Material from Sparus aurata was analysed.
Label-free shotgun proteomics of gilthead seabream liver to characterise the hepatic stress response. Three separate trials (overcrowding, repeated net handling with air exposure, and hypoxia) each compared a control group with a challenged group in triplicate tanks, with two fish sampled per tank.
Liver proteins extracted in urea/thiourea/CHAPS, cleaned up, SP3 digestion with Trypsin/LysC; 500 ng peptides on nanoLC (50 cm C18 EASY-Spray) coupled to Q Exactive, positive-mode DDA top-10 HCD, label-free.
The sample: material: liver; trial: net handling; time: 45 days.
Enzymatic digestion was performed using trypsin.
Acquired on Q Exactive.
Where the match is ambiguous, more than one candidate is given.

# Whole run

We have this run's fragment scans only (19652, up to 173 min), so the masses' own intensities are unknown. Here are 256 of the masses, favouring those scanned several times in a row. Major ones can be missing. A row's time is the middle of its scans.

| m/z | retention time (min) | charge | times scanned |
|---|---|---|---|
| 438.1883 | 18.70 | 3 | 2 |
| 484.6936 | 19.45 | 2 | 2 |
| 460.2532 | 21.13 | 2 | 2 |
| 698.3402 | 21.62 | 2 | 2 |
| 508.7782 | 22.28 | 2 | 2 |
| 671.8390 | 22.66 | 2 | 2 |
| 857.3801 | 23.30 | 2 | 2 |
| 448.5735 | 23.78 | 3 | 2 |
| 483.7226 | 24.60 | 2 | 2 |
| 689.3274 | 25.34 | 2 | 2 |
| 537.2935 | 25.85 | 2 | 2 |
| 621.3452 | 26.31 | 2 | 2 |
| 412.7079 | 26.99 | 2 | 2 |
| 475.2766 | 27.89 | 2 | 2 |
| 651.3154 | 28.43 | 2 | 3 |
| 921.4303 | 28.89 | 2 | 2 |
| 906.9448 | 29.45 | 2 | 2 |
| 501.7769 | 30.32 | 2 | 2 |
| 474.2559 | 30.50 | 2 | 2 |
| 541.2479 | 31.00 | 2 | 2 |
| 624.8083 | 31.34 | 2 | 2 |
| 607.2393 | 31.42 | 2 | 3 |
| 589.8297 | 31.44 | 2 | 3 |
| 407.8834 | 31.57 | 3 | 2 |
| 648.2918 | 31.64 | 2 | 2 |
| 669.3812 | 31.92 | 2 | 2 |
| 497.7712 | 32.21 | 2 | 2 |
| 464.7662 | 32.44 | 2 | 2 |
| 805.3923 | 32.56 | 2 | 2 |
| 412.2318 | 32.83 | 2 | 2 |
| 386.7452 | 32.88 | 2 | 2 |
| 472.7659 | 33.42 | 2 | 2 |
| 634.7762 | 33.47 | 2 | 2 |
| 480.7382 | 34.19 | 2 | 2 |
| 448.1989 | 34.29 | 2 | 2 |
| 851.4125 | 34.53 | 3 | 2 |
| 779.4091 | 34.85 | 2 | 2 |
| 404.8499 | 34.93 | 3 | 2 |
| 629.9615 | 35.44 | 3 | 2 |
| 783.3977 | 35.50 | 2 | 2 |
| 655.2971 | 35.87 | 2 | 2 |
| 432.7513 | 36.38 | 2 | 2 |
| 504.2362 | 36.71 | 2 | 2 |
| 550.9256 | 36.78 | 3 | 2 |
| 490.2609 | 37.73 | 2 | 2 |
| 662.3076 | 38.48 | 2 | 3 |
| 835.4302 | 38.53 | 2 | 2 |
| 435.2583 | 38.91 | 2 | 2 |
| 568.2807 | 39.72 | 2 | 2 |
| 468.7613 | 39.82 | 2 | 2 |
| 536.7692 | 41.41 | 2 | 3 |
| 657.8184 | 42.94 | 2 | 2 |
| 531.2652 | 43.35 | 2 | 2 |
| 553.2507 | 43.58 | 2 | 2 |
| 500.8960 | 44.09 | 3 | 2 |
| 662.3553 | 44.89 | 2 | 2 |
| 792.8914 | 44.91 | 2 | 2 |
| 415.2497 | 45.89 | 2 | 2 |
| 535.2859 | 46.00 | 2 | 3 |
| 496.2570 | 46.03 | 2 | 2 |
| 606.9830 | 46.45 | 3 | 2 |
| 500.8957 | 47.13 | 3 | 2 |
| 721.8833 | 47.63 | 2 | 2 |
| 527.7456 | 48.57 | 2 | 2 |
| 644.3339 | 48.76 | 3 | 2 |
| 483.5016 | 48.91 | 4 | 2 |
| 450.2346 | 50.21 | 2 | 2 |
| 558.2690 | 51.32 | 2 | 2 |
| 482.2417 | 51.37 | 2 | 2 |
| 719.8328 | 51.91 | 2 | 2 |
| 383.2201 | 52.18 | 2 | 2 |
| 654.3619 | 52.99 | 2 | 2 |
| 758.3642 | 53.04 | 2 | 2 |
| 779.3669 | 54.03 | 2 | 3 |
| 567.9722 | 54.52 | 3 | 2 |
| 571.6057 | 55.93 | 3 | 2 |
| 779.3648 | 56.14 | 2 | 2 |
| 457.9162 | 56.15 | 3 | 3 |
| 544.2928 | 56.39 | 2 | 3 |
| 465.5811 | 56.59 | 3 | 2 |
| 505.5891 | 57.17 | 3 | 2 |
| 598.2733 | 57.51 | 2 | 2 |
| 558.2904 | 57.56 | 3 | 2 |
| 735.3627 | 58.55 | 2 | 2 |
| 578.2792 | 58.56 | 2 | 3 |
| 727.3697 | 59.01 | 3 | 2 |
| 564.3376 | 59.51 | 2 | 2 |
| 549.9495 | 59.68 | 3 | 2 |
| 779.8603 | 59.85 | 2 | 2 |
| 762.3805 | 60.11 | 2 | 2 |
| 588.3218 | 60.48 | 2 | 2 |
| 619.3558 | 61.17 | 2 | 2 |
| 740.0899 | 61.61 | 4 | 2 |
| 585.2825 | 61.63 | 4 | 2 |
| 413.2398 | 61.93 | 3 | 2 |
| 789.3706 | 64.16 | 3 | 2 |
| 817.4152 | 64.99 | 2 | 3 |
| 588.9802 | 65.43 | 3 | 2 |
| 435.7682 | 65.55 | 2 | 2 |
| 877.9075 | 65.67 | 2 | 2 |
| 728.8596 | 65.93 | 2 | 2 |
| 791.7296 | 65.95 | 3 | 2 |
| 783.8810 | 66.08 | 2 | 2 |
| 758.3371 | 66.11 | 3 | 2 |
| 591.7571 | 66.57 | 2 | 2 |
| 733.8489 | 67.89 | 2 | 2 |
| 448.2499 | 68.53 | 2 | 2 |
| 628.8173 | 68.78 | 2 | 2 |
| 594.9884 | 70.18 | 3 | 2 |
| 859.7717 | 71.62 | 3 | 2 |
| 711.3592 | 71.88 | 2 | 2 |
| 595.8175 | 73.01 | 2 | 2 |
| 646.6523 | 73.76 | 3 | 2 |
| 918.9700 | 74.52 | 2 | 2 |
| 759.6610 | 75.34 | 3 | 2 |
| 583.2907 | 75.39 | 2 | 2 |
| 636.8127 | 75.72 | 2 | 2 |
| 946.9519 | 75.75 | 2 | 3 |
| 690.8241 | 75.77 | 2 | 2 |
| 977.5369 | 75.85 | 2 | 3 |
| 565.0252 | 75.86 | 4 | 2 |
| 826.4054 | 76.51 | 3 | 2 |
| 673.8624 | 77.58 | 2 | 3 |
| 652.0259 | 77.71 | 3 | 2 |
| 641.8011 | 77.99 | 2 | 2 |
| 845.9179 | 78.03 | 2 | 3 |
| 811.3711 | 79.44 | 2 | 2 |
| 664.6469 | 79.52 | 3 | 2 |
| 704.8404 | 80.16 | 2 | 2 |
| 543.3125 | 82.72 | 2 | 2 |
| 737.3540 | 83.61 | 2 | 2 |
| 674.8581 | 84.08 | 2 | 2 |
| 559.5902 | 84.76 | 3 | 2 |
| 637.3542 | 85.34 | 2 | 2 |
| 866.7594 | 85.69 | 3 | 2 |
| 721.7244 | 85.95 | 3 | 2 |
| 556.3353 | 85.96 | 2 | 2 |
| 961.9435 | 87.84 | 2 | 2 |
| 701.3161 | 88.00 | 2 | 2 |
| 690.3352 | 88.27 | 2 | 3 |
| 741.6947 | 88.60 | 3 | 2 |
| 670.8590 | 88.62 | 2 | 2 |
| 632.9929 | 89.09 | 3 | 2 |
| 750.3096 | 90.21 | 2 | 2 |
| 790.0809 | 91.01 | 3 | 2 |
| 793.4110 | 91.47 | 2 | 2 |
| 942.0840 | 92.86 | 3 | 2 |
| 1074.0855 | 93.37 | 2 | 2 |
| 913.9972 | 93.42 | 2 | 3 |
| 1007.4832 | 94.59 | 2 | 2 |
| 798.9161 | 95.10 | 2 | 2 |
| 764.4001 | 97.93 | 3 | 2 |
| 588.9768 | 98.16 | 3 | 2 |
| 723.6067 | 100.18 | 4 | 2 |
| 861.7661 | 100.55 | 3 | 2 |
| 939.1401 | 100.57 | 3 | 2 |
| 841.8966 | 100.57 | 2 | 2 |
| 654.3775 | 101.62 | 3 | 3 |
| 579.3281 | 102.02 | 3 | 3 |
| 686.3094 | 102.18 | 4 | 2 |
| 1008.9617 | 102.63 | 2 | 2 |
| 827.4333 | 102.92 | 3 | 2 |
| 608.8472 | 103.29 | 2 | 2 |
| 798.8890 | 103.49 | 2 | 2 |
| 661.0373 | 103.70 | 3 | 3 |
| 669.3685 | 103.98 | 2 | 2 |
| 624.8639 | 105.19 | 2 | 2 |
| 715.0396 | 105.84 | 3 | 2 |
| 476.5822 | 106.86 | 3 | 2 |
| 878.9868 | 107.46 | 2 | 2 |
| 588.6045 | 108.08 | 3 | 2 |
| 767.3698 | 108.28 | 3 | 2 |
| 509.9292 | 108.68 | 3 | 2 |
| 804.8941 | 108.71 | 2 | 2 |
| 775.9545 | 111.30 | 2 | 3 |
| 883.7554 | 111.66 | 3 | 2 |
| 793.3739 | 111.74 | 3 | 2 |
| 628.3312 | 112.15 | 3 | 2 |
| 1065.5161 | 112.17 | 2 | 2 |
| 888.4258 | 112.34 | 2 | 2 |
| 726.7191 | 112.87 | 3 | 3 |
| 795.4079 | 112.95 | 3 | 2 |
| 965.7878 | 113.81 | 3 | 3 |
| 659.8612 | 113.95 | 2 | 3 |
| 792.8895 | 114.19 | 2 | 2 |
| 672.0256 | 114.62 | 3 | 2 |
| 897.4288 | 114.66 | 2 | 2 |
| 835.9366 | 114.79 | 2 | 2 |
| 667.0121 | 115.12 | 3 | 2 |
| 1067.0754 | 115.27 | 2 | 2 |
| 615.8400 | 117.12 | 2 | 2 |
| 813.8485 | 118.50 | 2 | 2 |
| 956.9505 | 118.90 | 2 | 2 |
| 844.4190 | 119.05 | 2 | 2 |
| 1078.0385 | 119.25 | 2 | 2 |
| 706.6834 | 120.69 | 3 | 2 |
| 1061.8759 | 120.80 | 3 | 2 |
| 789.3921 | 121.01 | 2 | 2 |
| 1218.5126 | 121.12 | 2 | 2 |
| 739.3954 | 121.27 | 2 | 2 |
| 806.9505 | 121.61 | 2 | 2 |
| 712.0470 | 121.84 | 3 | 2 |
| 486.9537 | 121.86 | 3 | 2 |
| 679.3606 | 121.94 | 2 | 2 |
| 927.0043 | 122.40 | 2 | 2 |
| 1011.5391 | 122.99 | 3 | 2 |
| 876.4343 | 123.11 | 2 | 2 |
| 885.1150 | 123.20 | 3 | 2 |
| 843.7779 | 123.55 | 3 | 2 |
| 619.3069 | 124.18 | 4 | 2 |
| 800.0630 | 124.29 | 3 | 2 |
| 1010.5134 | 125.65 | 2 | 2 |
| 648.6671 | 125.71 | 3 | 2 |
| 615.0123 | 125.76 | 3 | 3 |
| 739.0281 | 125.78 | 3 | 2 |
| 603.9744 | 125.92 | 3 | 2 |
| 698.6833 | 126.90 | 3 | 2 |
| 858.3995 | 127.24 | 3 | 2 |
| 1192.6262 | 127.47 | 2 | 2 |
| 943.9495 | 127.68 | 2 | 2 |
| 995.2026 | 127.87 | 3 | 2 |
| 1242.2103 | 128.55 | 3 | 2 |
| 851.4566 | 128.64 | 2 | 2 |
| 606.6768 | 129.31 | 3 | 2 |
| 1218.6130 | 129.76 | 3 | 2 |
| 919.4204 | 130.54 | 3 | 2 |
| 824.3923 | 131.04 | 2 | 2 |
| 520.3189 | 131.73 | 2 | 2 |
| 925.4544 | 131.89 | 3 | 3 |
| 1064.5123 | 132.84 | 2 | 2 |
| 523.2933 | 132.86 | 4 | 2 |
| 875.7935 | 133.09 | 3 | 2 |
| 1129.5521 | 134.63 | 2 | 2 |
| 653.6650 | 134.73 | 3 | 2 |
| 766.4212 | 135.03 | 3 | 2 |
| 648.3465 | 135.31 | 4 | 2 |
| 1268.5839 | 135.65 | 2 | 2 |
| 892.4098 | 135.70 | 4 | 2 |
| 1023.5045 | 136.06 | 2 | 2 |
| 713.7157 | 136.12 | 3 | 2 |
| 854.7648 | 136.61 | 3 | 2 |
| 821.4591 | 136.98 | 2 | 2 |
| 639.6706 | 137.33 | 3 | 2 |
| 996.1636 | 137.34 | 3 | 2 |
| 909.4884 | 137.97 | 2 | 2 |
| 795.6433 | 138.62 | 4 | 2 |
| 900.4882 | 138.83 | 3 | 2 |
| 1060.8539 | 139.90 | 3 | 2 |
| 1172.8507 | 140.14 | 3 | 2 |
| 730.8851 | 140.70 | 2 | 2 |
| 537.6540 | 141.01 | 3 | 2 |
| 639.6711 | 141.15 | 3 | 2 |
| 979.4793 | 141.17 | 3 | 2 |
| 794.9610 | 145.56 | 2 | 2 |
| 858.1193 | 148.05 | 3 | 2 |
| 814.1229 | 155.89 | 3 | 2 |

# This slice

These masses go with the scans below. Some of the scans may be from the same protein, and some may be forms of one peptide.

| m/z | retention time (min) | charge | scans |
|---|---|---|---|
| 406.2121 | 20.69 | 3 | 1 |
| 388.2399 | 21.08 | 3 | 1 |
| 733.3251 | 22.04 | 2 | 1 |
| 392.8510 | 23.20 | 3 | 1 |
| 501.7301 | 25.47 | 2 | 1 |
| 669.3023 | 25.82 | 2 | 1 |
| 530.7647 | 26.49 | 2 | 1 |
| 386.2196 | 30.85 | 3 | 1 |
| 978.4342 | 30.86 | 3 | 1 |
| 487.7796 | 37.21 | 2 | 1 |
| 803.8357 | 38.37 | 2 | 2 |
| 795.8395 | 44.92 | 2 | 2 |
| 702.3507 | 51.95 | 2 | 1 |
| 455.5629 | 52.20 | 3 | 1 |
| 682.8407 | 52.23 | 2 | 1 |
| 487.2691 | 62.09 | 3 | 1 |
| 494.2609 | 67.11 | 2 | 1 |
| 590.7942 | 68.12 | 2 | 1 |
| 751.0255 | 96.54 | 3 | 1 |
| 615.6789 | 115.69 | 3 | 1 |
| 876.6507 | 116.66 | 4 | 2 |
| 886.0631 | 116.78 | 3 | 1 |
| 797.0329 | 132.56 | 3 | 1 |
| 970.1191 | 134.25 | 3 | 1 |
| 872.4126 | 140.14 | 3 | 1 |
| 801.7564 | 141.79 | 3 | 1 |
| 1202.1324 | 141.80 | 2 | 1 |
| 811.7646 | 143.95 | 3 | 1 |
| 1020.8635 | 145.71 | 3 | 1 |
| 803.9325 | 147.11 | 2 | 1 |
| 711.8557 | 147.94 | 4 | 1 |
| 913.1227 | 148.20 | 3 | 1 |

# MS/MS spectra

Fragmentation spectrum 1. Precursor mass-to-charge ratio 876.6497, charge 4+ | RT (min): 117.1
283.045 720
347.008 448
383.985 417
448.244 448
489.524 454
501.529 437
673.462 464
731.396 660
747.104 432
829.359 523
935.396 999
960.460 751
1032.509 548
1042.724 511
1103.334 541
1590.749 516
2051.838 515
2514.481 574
Ion assignments: 448.244 [y4+], 731.396 [y7+], 960.460 [y9+], 1590.749 [y28++], 829.359 [b13++], 935.396 [b15++]
Proposed sequence: YC[+57.0215]C[+57.0215]EHLLEHITSNPDFQSALQDNPSVDSVK
Estimated probability: 60%

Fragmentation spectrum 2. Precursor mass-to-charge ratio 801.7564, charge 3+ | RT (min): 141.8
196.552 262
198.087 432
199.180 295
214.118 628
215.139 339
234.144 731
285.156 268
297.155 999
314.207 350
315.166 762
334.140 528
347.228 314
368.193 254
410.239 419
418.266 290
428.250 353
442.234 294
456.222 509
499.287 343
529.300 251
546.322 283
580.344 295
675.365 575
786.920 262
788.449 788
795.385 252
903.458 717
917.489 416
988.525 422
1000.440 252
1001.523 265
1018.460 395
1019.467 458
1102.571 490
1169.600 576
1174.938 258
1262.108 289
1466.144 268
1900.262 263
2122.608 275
Ion assignments: 234.144 [y2+], 347.228 [y3+], 418.266 [y4+], 546.322 [y5+], 675.365 [y6+], 788.449 [y7+], 917.489 [y8+], 988.525 [y9+], 1102.571 [y10+], 903.458 [y17++], 214.118 [b2+], 315.166 [b3+], 428.250 [b4+], 529.300 [y5-NH3+], 297.155 [b3-H2O+], 410.239 [b4-H2O+], 580.344 [b6-H2O+], 215.139 [TI internal], 314.207 [TIV internal], 456.222 [PPGGF internal]
Proposed sequence: VNTIVAPPGGFFTNAEIEQALSK
Estimated probability: 99%

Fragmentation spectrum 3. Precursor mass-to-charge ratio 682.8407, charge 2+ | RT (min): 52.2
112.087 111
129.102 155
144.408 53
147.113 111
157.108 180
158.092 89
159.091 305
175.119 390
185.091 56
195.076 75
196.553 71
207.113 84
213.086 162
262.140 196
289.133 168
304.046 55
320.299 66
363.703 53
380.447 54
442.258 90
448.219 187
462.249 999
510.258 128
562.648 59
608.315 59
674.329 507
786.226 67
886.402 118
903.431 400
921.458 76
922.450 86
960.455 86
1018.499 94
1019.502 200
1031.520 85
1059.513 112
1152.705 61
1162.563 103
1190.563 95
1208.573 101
Ion assignments: 175.119 [y1+], 462.249 [y4+], 1208.573 [y10+], 903.431 [b7+], 960.455 [b8+], 1059.513 [b9+], 1190.563 [b10+], 157.108 [y1-H2O+], 158.092 [y1-NH3+], 289.133 [y2-NH3+], 886.402 [b7-NH3+], 1031.520 [a9+], 1162.563 [a10+], 674.329 [p-NH3++], 112.087 [immonium R-NH3]
Proposed sequence: RQFENLDGVMR
Estimated probability: 99%

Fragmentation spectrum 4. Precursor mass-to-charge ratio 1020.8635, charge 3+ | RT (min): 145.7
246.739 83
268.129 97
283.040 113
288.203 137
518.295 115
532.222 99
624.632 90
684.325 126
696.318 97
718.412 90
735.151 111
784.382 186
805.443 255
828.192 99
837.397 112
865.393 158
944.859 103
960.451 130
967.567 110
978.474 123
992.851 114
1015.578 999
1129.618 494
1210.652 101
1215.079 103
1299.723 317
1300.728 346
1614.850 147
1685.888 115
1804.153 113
Ion assignments: 288.203 [y2+], 518.295 [y4+], 718.412 [y6+], 805.443 [y7+], 1015.578 [y9+], 1129.618 [y10+], 1299.723 [y12+], 865.393 [b8+], 978.474 [b9+], 837.397 [a8+], 1300.728 [y12+ iso1]
Proposed sequence: AYSDSLEVIPSTLAENAGLNPISTVTELR
Estimated probability: 90%

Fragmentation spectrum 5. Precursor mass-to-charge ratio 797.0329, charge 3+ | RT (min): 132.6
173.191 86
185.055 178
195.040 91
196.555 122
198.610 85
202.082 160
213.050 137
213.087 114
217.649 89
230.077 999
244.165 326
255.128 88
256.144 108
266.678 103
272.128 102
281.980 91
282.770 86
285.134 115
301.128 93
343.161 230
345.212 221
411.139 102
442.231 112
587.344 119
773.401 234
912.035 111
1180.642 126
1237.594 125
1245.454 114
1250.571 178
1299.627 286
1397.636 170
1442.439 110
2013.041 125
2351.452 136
Ion assignments: 244.165 [y2+], 345.212 [y3+], 587.344 [y5+], 773.401 [y7+], 1250.571 [y11+], 1397.636 [y12+], 230.077 [b2+], 343.161 [b3+], 442.231 [b4+], 213.050 [b2-NH3+], 202.082 [a2+], 285.134 [HF internal], 301.128 [YH internal]
Proposed sequence: DNIVSYYHFSC[+57.0215]VMADIETPK
Estimated probability: 90%

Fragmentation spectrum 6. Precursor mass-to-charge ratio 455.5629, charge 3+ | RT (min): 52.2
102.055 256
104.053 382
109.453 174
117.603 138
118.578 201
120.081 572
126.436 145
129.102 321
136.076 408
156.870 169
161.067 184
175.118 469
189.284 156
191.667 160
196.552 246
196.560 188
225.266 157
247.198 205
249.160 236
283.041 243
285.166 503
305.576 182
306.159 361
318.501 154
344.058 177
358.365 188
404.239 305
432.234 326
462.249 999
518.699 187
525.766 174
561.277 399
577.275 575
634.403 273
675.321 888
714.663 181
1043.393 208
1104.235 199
Ion assignments: 175.118 [y1+], 306.159 [y2+], 462.249 [y4+], 577.275 [y5+], 285.166 [b2+], 432.234 [b3+], 561.277 [b4+], 675.321 [b5+], 404.239 [a3+], 102.055 [immonium E], 104.053 [immonium M], 120.081 [immonium F]
Proposed sequence: RQFENLDGVMR
Estimated probability: 99%

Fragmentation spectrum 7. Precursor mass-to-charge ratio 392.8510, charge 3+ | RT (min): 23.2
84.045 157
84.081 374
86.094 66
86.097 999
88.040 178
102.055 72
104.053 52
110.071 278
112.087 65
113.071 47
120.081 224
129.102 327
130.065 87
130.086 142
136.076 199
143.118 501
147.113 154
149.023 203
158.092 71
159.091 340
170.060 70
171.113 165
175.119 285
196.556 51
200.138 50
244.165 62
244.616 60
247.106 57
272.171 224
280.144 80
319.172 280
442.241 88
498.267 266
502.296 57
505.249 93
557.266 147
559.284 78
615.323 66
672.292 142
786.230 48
Ion assignments: 175.119 [y1+], 319.172 [y3+], 505.249 [y4+], 442.241 [b4+], 557.266 [b5+], 672.292 [b6+], 158.092 [y1-NH3+], 244.616 [y4-NH3++], 120.081 [b2-NH3++], 88.040 [immonium D], 112.087 [immonium R-NH3], 159.091 [immonium W]
Proposed sequence: RVADDDWGSR
Estimated probability: 99%

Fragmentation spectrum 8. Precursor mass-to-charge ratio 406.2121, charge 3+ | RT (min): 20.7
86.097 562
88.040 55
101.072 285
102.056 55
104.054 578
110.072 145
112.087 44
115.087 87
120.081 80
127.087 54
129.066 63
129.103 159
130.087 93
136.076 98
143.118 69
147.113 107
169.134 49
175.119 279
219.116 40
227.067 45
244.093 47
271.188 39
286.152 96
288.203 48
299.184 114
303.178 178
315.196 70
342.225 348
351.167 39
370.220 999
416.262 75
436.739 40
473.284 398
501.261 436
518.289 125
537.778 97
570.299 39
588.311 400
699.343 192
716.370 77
Ion assignments: 175.119 [y1+], 303.178 [y2+], 416.262 [y3+], 473.284 [y4+], 588.311 [y5+], 716.370 [y6+], 299.184 [b3+], 370.220 [b4+], 501.261 [b5+], 286.152 [y2-NH3+], 570.299 [y5-H2O+], 699.343 [y6-NH3+], 271.188 [a3+], 342.225 [a4+], 244.093 [QD internal], 86.097 [immonium L/I], 88.040 [immonium D], 101.072 [immonium Q], 104.054 [immonium M], 112.087 [immonium R-NH3]
Proposed sequence: RAAAMQDGLQR
Estimated probability: 99%

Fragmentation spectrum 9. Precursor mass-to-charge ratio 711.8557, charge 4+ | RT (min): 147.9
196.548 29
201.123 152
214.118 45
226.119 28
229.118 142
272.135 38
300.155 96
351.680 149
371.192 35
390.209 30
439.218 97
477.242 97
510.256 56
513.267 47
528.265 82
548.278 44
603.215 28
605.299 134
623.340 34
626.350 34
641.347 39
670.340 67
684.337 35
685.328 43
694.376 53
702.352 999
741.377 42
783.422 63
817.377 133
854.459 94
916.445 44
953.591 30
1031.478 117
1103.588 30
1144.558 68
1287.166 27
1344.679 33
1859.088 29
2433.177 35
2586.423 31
Ion assignments: 390.209 [y3+], 477.242 [y4+], 548.278 [y5+], 605.299 [y6+], 702.352 [y7+], 351.680 [y7++], 817.377 [y8+], 916.445 [y9+], 1031.478 [y10+], 1144.558 [y11+], 1344.679 [y13+], 229.118 [b2+], 528.265 [b5+], 641.347 [b6+], 783.422 [b8+], 854.459 [b9+], 272.135 [y2-NH3+], 684.337 [y7-H2O+], 685.328 [y7-NH3+], 439.218 [b4-H2O+], 510.256 [b5-H2O+], 623.340 [b6-H2O+], 694.376 [b7-H2O+], 201.123 [a2+], 214.118 [AAA internal], 226.119 [PGA internal], 300.155 [IDA internal], 371.192 [DAIA internal]
Proposed sequence: EVIDAIAAAISGTAGC[+57.0215]SLLDVDPGASTNR
Estimated probability: 99%

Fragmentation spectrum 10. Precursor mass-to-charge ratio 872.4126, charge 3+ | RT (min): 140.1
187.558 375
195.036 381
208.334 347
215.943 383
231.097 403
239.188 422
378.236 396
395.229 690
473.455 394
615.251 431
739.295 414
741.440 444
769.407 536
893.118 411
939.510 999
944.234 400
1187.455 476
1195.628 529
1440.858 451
Ion assignments: 395.229 [y3+], 769.407 [y7+], 939.510 [y9+], 1195.628 [y11+], 231.097 [b2+]
Proposed sequence: TEEEAFAWNNEVQQGLSSSIFTK
Estimated probability: 60%

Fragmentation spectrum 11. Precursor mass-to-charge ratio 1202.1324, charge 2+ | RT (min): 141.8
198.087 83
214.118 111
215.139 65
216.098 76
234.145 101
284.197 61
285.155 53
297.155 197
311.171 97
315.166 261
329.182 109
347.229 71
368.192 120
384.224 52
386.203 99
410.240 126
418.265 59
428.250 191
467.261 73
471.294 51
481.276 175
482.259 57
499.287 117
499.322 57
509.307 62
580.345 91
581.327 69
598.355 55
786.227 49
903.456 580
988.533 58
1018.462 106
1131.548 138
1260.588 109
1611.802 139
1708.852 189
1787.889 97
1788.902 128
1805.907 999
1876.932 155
The same neutral mass as scan 2, in a different charge state and at about the same time. Recurring here: that scan's b2+, b3+, b4+, y2+, y3+, y4+, y9+ and y17++.
Ion assignments: 234.145 [y2+], 347.229 [y3+], 418.265 [y4+], 988.533 [y9+], 1611.802 [y15+], 1708.852 [y16+], 1805.907 [y17+], 903.456 [y17++], 1876.932 [y18+], 214.118 [b2+], 315.166 [b3+], 428.250 [b4+], 598.355 [b6+], 1787.889 [y17-H2O+], 297.155 [b3-H2O+], 410.240 [b4-H2O+], 509.307 [b5-H2O+], 580.345 [b6-H2O+], 581.327 [b6-NH3+], 198.087 [NT-H2O internal], 215.139 [TI internal], 216.098 [NT internal], 284.197 [IVA internal], 311.171 [NTI-H2O internal], 329.182 [NTI internal], 1788.902 [y17-H2O+ iso1]
Proposed sequence: VNTIVAPPGGFFTNAEIEQALSK
Estimated probability: 99%

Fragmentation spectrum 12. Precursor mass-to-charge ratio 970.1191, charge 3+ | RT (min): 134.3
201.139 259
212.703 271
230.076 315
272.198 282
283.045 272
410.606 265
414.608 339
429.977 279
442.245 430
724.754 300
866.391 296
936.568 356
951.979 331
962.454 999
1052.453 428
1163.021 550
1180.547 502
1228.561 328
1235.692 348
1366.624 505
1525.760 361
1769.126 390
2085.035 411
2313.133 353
Ion assignments: 866.391 [y7+], 1052.453 [y9+], 1180.547 [y10+], 1366.624 [y11+], 1163.021 [y18++]
Proposed sequence: AINDGLFYYEQDLWKGEETVEC[+57.0215]TK
Estimated probability: 60%

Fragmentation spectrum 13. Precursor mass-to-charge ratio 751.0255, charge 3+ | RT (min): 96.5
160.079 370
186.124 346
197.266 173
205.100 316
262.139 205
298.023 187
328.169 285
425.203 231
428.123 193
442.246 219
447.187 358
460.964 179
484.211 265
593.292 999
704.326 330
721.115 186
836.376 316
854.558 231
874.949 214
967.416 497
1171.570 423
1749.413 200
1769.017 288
Ion assignments: 262.139 [y2+], 425.203 [y3+], 593.292 [y5+], 836.376 [y7+], 967.416 [y8+], 484.211 [y8++], 1171.570 [b11+], 704.326 [y6-NH3+], 328.169 [b3-H2O+], 205.100 [a2+], 186.124 [GK internal], 447.187 [PAYD internal]
Proposed sequence: MTIGKPEELDGLMDQPAYDK
Estimated probability: 90%

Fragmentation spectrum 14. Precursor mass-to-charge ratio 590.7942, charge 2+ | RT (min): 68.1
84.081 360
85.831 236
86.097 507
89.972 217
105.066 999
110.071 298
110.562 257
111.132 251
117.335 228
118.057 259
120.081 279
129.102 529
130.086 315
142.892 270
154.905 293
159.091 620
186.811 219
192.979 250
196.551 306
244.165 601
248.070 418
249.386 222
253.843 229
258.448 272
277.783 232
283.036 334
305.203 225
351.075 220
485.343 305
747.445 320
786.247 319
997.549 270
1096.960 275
Ion assignments: 244.165 [y2+], 485.343 [y4+], 747.445 [y6+], 248.070 [b2+], 129.102 [y1-H2O+], 130.086 [y1-NH3+], 84.081 [immonium K-NH3], 86.097 [immonium L/I], 120.081 [immonium F], 159.091 [immonium W]
Proposed sequence: SC[+57.0215]WFDIKPK
Estimated probability: 99%

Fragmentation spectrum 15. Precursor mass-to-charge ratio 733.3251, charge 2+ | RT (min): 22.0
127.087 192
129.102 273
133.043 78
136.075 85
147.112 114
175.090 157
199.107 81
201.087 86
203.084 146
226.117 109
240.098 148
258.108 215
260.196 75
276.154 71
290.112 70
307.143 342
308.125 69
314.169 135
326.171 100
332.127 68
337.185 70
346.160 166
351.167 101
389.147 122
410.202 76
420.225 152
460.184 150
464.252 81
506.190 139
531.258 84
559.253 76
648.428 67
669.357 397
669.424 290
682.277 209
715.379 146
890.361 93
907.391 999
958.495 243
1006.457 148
Ion assignments: 147.112 [y1+], 682.277 [y6+], 907.391 [y8+], 1006.457 [y9+], 203.084 [b2+], 332.127 [b3+], 460.184 [b4+], 559.253 [b5+], 129.102 [y1-H2O+], 890.361 [y8-NH3+], 175.090 [a2+], 531.258 [a5+], 389.147 [MEQ internal], 133.043 [immonium C(cam)]
Proposed sequence: AMEQVPQC[+57.0215]SSNSK
Estimated probability: 99%

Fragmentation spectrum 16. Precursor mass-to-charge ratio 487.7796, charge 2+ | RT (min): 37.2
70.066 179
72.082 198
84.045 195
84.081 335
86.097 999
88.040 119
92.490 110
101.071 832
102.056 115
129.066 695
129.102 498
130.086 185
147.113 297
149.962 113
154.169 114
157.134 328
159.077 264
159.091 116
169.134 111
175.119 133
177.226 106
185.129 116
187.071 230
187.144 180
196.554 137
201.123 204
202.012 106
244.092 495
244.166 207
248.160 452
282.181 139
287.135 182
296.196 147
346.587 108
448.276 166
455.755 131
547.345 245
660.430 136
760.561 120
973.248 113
Ion assignments: 147.113 [y1+], 248.160 [y2+], 448.276 [y4+], 547.345 [y5+], 660.430 [y6+], 129.066 [b2+], 244.092 [b3+], 129.102 [y1-H2O+], 130.086 [y1-NH3+], 101.071 [a2+], 157.134 [AI-CO internal], 159.077 [AD-CO internal], 185.129 [AI internal], 187.071 [AD internal], 201.123 [VT internal], 72.082 [immonium V], 84.081 [immonium K-NH3], 86.097 [immonium L/I], 88.040 [immonium D]
Proposed sequence: GADAIVTVTK
Estimated probability: 99%

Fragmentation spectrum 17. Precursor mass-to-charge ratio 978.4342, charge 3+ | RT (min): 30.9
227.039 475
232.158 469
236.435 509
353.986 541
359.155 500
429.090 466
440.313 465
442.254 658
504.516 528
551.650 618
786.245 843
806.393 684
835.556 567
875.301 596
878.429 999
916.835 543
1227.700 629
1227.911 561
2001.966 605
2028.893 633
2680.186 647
Ion assignments: no assignments
Proposed sequence: none found

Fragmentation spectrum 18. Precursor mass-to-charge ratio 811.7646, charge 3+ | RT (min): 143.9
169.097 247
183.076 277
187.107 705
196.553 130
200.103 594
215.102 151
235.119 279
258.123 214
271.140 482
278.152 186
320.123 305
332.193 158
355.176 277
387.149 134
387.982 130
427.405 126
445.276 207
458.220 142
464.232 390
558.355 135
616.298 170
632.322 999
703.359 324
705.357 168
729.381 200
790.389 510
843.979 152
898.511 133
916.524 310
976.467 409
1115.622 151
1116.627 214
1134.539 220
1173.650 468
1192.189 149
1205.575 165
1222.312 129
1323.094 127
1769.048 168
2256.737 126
Ion assignments: 278.152 [y2+], 464.232 [y3+], 632.322 [y5+], 703.359 [y6+], 790.389 [y7+], 976.467 [y8+], 1134.539 [y10+], 1205.575 [y11+], 200.103 [b2+], 271.140 [b3+], 1115.622 [b11+], 183.076 [b2-NH3+], 169.097 [AP internal], 235.119 [PH internal], 258.123 [AW internal], 355.176 [PAW internal]
Proposed sequence: AQALSPHPLSLLASAWSAPAWMK
Estimated probability: 99%

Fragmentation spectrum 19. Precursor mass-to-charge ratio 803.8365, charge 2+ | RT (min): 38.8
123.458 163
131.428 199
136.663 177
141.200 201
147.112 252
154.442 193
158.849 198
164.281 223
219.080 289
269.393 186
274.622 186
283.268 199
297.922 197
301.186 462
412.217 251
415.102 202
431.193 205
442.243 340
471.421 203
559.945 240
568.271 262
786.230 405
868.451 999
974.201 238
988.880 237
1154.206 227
Ion assignments: 147.112 [y1+], 301.186 [y3+], 868.451 [y8+], 219.080 [b2+], 412.217 [y4-NH3+], 568.271 [PQVDQ internal]
Proposed sequence: M[+15.9949]ADC[+57.0215]GGMPQVDQPGK
Estimated probability: 85%
Could also be: MADC[+57.0215]GGM[+15.9949]PQVDQPGK (5%)
The fragments leave the site open.

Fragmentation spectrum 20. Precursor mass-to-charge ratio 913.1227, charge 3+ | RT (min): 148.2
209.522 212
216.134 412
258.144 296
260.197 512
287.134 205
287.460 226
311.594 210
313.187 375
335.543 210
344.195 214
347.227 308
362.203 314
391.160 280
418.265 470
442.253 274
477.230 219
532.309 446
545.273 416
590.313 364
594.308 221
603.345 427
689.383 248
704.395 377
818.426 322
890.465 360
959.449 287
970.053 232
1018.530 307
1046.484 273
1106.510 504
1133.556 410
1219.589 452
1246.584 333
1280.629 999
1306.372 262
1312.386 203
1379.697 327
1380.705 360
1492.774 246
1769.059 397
Ion assignments: 260.197 [y2+], 347.227 [y3+], 418.265 [y4+], 532.309 [y5+], 603.345 [y6+], 704.395 [y7+], 890.465 [y8+], 1018.530 [y9+], 1133.556 [y10+], 1280.629 [y11+], 1379.697 [y12+], 1492.774 [y13+], 258.144 [b3+], 545.273 [b6+], 959.449 [b10+], 1046.484 [b11+], 216.134 [SK internal], 287.134 [SAQ internal], 313.187 [AQL internal], 391.160 [FDQ internal], 1380.705 [y12+ iso1]
Proposed sequence: SLGMGVEDAVSAQLVFDQWTANASKL
Estimated probability: 99%

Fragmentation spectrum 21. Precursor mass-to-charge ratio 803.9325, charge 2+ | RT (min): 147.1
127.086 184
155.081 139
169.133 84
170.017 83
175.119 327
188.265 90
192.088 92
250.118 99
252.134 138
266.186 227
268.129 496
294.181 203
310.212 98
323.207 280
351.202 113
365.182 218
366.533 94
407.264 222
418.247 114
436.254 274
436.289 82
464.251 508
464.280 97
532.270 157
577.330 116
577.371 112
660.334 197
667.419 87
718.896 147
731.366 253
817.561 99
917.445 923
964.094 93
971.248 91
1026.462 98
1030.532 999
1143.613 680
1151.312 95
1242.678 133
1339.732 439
Ion assignments: 175.119 [y1+], 532.270 [y4+], 660.334 [y5+], 731.366 [y6+], 917.445 [y7+], 1030.532 [y8+], 1143.613 [y9+], 1242.678 [y10+], 1339.732 [y11+], 718.896 [y12++], 268.129 [b3+], 365.182 [b4+], 464.251 [b5+], 577.330 [b6+], 250.118 [b3-H2O+], 436.254 [a5+], 127.086 [GP-CO internal], 155.081 [GP internal], 252.134 [GPP internal], 294.181 [PPV internal], 310.212 [PVI internal], 351.202 [GPPV internal], 407.264 [PPVI internal]
Proposed sequence: [+42.0106]-AGPPVIIWAQEVER
Estimated probability: 99%

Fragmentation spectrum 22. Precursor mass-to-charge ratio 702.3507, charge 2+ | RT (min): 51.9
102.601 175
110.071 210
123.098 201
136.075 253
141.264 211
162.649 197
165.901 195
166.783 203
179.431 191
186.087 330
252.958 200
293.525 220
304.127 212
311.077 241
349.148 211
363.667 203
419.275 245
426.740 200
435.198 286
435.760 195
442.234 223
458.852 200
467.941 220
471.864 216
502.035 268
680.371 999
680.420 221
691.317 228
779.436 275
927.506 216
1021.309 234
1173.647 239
Ion assignments: 680.371 [y6+], 779.436 [y7+], 186.087 [b2+], 349.148 [b3+], 435.198 [PEAH internal], 110.071 [immonium H], 136.075 [immonium Y]
Proposed sequence: ANYEFVPEAHVK
Estimated probability: 90%

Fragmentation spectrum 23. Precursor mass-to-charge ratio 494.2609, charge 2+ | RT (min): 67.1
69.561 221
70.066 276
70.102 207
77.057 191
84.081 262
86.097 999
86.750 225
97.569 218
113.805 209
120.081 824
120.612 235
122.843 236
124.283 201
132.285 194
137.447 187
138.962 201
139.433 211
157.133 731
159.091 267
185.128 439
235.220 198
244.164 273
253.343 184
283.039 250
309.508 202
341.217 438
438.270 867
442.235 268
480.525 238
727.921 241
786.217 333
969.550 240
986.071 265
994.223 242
Ion assignments: 244.164 [y2+], 341.217 [y3+], 438.270 [y4+], 70.066 [immonium P], 84.081 [immonium K-NH3], 120.081 [immonium F]
Proposed sequence: [+42.0106]-SSFSVPPPK
Estimated probability: 90%

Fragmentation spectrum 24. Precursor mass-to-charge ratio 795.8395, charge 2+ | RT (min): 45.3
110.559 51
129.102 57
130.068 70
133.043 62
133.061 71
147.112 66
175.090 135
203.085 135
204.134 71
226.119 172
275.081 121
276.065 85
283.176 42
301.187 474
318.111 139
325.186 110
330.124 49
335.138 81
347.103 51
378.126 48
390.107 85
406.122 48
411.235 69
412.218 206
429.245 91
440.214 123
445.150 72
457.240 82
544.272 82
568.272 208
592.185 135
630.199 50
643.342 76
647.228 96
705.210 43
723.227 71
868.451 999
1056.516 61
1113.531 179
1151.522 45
Against scan 19, the neutral mass is about 15.99 Da lighter. Shared peaks include scan 19's y1+, y3+ and y8+. Shifted by that mass: that scan's b2+ to 203.085.
Ion assignments: 147.112 [y1+], 204.134 [y2+], 301.187 [y3+], 429.245 [y4+], 544.272 [y5+], 643.342 [y6+], 868.451 [y8+], 1056.516 [y10+], 1113.531 [y11+], 203.085 [b2+], 318.111 [b3+], 592.185 [b6+], 723.227 [b7+], 129.102 [y1-H2O+], 283.176 [y3-H2O+], 411.235 [y4-H2O+], 412.218 [y4-NH3+], 705.210 [b7-H2O+], 175.090 [a2+], 226.119 [PQ internal], 275.081 [C[+57.0215]GG internal], 276.065 [DC[+57.0215] internal], 325.186 [PQV internal], 347.103 [ADC[+57.0215] internal], 390.107 [DC[+57.0215]GG internal], 406.122 [C[+57.0215]GGM internal], 440.214 [PQVD internal], 568.272 [PQVDQ internal], 133.043 [immonium C(cam)]
Proposed sequence: MADC[+57.0215]GGMPQVDQPGK
Estimated probability: 99%

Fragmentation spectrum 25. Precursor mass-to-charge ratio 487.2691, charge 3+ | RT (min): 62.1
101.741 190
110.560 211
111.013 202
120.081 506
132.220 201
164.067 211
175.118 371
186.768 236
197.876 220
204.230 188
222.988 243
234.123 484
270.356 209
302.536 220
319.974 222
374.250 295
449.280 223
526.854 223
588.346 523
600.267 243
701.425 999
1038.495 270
Ion assignments: 175.118 [y1+], 374.250 [y3+], 588.346 [y5+], 701.425 [y6+], 449.280 [y8++], 234.123 [a2+], 120.081 [immonium F]
Proposed sequence: NFVDSPVIVDAKR
Estimated probability: 90%

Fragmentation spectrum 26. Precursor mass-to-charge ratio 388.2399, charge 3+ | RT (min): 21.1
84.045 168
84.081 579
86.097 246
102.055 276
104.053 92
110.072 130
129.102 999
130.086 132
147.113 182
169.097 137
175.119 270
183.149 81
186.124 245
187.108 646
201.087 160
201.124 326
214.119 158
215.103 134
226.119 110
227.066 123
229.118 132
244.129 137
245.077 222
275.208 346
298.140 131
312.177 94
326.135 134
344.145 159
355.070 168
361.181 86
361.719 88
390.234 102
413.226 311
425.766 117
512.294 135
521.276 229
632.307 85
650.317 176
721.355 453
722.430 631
Ion assignments: 175.119 [y1+], 312.177 [y2+], 413.226 [y3+], 512.294 [y4+], 722.430 [y6+], 361.719 [y6++], 425.766 [y7++], 214.119 [b2+], 186.124 [a2+], 84.081 [immonium K-NH3], 86.097 [immonium L/I], 110.072 [immonium H]
Proposed sequence: VNVKPLVTHR
Estimated probability: 99%
Probably co-isolated: VEDVAEMDKK [z=3] - 147.113 [y1+], 229.118 [b2+], 275.208 [y2+], 344.145 [b3+], 390.234 [y3+], 521.276 [y4+], 650.317 [y5+], 721.355 [y6+]

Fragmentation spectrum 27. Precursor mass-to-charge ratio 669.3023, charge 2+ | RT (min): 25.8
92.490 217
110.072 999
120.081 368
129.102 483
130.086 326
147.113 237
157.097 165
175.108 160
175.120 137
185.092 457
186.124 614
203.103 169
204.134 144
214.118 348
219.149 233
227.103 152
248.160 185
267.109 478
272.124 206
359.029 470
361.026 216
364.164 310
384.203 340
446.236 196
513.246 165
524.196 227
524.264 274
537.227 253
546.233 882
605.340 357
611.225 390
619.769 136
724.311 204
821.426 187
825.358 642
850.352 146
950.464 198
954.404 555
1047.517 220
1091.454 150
Ion assignments: 147.113 [y1+], 204.134 [y2+], 364.164 [y3+], 524.196 [y4+], 611.225 [y5+], 724.311 [y6+], 825.358 [y7+], 954.404 [y8+], 1091.454 [y9+], 546.233 [y9++], 619.769 [y10++], 384.203 [b3+], 513.246 [b4+], 129.102 [y1-H2O+], 130.086 [y1-NH3+], 186.124 [y2-H2O+], 537.227 [y9-H2O++], 219.149 [a2+], 267.109 [HE internal], 110.072 [immonium H], 120.081 [immonium F]
Proposed sequence: VFHETLSC[+57.0215]C[+57.0215]GK
Estimated probability: 99%

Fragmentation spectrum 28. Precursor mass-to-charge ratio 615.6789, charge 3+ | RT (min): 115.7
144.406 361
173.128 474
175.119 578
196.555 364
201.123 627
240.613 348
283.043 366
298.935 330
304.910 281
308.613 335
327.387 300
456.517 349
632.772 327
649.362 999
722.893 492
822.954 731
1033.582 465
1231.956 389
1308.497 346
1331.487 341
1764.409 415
Ion assignments: 175.119 [y1+], 649.362 [y11++], 722.893 [y12++], 822.954 [y14++], 201.123 [b2+], 173.128 [a2+]
Proposed sequence: LSSLFPSLLAEENLRR
Estimated probability: 90%

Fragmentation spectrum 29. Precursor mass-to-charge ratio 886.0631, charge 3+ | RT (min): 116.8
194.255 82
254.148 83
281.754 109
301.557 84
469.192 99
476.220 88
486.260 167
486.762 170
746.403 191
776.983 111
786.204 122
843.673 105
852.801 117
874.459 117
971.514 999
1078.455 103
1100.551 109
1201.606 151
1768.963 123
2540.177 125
Ion assignments: 746.403 [y8+], 874.459 [y10+], 971.514 [y11+], 486.260 [y11++], 1100.551 [y12+], 1201.606 [y13+], 486.762 [y11++ iso1]
Proposed sequence: MAEEPLMC[+57.0215]AYC[+57.0215]VTEPGAGSDVAGLK
Estimated probability: 60%

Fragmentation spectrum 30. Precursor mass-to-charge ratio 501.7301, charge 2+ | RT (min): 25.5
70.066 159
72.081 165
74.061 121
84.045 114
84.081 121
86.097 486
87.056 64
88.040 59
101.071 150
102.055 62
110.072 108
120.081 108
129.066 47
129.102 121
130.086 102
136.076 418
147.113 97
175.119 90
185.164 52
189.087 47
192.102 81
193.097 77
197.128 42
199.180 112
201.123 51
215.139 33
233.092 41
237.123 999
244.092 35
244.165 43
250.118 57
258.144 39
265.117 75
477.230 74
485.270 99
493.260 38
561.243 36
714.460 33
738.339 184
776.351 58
Ion assignments: 147.113 [y1+], 477.230 [y4+], 738.339 [y7+], 265.117 [b2+], 129.102 [y1-H2O+], 130.086 [y1-NH3+], 258.144 [y2-H2O+], 74.061 [a1+], 237.123 [a2+], 244.092 [NE internal], 84.045 [immonium E-H2O], 84.081 [immonium K-NH3], 87.056 [immonium N], 102.055 [immonium E], 120.081 [immonium F], 136.076 [immonium Y]
Proposed sequence: TYGGFSNEK
Estimated probability: 90%

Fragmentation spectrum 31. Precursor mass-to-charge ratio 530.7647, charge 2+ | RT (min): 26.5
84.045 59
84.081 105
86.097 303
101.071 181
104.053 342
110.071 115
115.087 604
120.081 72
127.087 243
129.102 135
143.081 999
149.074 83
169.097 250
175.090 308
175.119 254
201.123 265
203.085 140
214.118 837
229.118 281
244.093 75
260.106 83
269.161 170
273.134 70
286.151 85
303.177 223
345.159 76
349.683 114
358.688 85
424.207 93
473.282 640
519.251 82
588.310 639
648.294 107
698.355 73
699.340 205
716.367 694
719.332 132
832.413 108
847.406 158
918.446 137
Against scan 8, this peptide measures about 156.10 Da lighter. Shared peaks include that scan's y1+, y2+, y4+, y5+ and y6+. Moved by the same mass: that scan's b3+ to 143.081 (b2+ here), b4+ to 214.118 (b3+ here), b5+ to 345.159 (b4+ here).
Ion assignments: 175.119 [y1+], 303.177 [y2+], 473.282 [y4+], 588.310 [y5+], 716.367 [y6+], 358.688 [y6++], 847.406 [y7+], 424.207 [y7++], 918.446 [y8+], 143.081 [b2+], 214.118 [b3+], 345.159 [b4+], 286.151 [y2-NH3+], 698.355 [y6-H2O+], 699.340 [y6-NH3+], 349.683 [y6-H2O++], 115.087 [a2+], 175.090 [AM-CO internal], 203.085 [AM internal], 244.093 [QD internal], 260.106 [MQ internal], 84.045 [immonium Q-NH3], 86.097 [immonium L/I], 101.071 [immonium Q], 104.053 [immonium M]
Proposed sequence: AAAMQDGLQR
Estimated probability: 99%

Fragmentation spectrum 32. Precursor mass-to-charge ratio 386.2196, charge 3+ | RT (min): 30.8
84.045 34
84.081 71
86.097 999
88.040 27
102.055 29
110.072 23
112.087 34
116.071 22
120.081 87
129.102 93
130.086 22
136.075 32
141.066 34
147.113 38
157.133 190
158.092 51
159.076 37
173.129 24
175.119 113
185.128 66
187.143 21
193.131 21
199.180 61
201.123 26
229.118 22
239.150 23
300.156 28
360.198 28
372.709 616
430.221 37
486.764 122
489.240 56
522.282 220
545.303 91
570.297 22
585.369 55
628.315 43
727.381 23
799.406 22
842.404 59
Ion assignments: 175.119 [y1+], 360.198 [y3+], 489.240 [y4+], 372.709 [y6++], 430.221 [y7++], 486.764 [y8++], 522.282 [y9++], 185.128 [b2+], 158.092 [y1-NH3+], 628.315 [y5-NH3+], 727.381 [y6-NH3+], 842.404 [y7-NH3+], 157.133 [a2+], 201.123 [LD-CO internal], 229.118 [LD internal], 300.156 [ALD internal], 84.045 [immonium E-H2O], 86.097 [immonium L/I], 88.040 [immonium D], 102.055 [immonium E], 112.087 [immonium R-NH3]
Proposed sequence: IALDVREQGR
Estimated probability: 99%

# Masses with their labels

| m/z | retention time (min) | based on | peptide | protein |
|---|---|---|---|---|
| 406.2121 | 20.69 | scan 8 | RAAAMQDGLQR | FTCD |
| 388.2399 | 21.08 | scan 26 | VNVKPLVTHR | SORD |
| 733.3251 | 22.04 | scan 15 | AMEQVPQC[+57.0215]SSNSK | slc4a1ap |
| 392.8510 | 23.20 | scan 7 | RVADDDWGSR | EIF3A |
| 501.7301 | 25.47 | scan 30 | TYGGFSNEK | HEBP2 |
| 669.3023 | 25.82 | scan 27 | VFHETLSC[+57.0215]C[+57.0215]GK | CD81 |
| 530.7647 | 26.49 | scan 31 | AAAMQDGLQR | FTCD |
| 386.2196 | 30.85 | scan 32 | IALDVREQGR | FTCD |
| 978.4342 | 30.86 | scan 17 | no label | - |
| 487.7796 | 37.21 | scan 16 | GADAIVTVTK | CRYM |
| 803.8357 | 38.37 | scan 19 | M[+15.9949]ADC[+57.0215]GGMPQVDQPGK (site uncertain) | NDRG1 |
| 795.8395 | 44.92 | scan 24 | MADC[+57.0215]GGMPQVDQPGK | NDRG1 |
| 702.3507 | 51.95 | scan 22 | ANYEFVPEAHVK | a variant or close relative of Sulfotransferase (A0A671Z0J8) |
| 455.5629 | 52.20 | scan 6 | RQFENLDGVMR | FTCD |
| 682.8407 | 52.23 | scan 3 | RQFENLDGVMR | FTCD |
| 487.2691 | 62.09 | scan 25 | NFVDSPVIVDAKR | GBA1 |
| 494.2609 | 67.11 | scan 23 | [+42.0106]-SSFSVPPPK | AGXT |
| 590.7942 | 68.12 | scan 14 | SC[+57.0215]WFDIKPK | GSTM3 |
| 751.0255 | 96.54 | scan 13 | MTIGKPEELDGLMDQPAYDK | gcshb |
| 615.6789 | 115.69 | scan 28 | LSSLFPSLLAEENLRR | MINPP1 |
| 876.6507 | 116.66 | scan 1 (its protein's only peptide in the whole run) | YC[+57.0215]C[+57.0215]EHLLEHITSNPDFQSALQDNPSVDSVK (uncertain) | PPM1A, if the peptide is right (rests on one peptide) |
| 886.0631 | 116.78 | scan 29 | MAEEPLMC[+57.0215]AYC[+57.0215]VTEPGAGSDVAGLK (uncertain) | ACADM, if the peptide is right |
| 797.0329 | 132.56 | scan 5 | DNIVSYYHFSC[+57.0215]VMADIETPK | Sulfotransferase (A0A671Z0J8) |
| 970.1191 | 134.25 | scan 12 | AINDGLFYYEQDLWKGEETVEC[+57.0215]TK (uncertain) | larp1b, if the peptide is right |
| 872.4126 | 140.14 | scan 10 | TEEEAFAWNNEVQQGLSSSIFTK (uncertain) | ALDH7A1, if the peptide is right |
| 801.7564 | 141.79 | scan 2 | VNTIVAPPGGFFTNAEIEQALSK | AGXT |
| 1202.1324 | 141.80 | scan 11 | VNTIVAPPGGFFTNAEIEQALSK | AGXT |
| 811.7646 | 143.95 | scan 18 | AQALSPHPLSLLASAWSAPAWMK | GBA1 |
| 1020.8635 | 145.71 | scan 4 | AYSDSLEVIPSTLAENAGLNPISTVTELR | CCT4 |
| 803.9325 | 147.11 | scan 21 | [+42.0106]-AGPPVIIWAQEVER | CRYM |
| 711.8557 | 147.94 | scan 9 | EVIDAIAAAISGTAGC[+57.0215]SLLDVDPGASTNR | FTCD |
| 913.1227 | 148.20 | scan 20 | SLGMGVEDAVSAQLVFDQWTANASKL | CRYM |

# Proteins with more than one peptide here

- Scans 2, 11 and 23: 2 peptides of Alanine--glyoxylate aminotransferase (AGXT, A0A671VS72). These scans cover residues 32-40 and 151-173 of its 421 residues.
- Scans 3, 6, 8, 9, 31 and 32: 5 peptides of Formimidoyltransferase-cyclodeaminase (FTCD, A0A671YZ77). These scans cover residues 18-46, 199-208, 381-391 and 435-445 of its 539 residues.
- Scans 5 and 22: 2 peptides of Sulfotransferase (LOC115575714, A0A671Z0J8) or of its close relatives.
- Scans 16, 20 and 21: 3 peptides of Ketimine reductase mu-crystallin (CRYM, A0A671WTW6). These scans cover residues 2-15, 195-204 and 290-315 of its 315 residues.
- Scans 18 and 25: 2 peptides of Glucosylceramidase (GBA1, A0A671WHI4). These scans cover residues 190-212 and 422-434 of its 523 residues.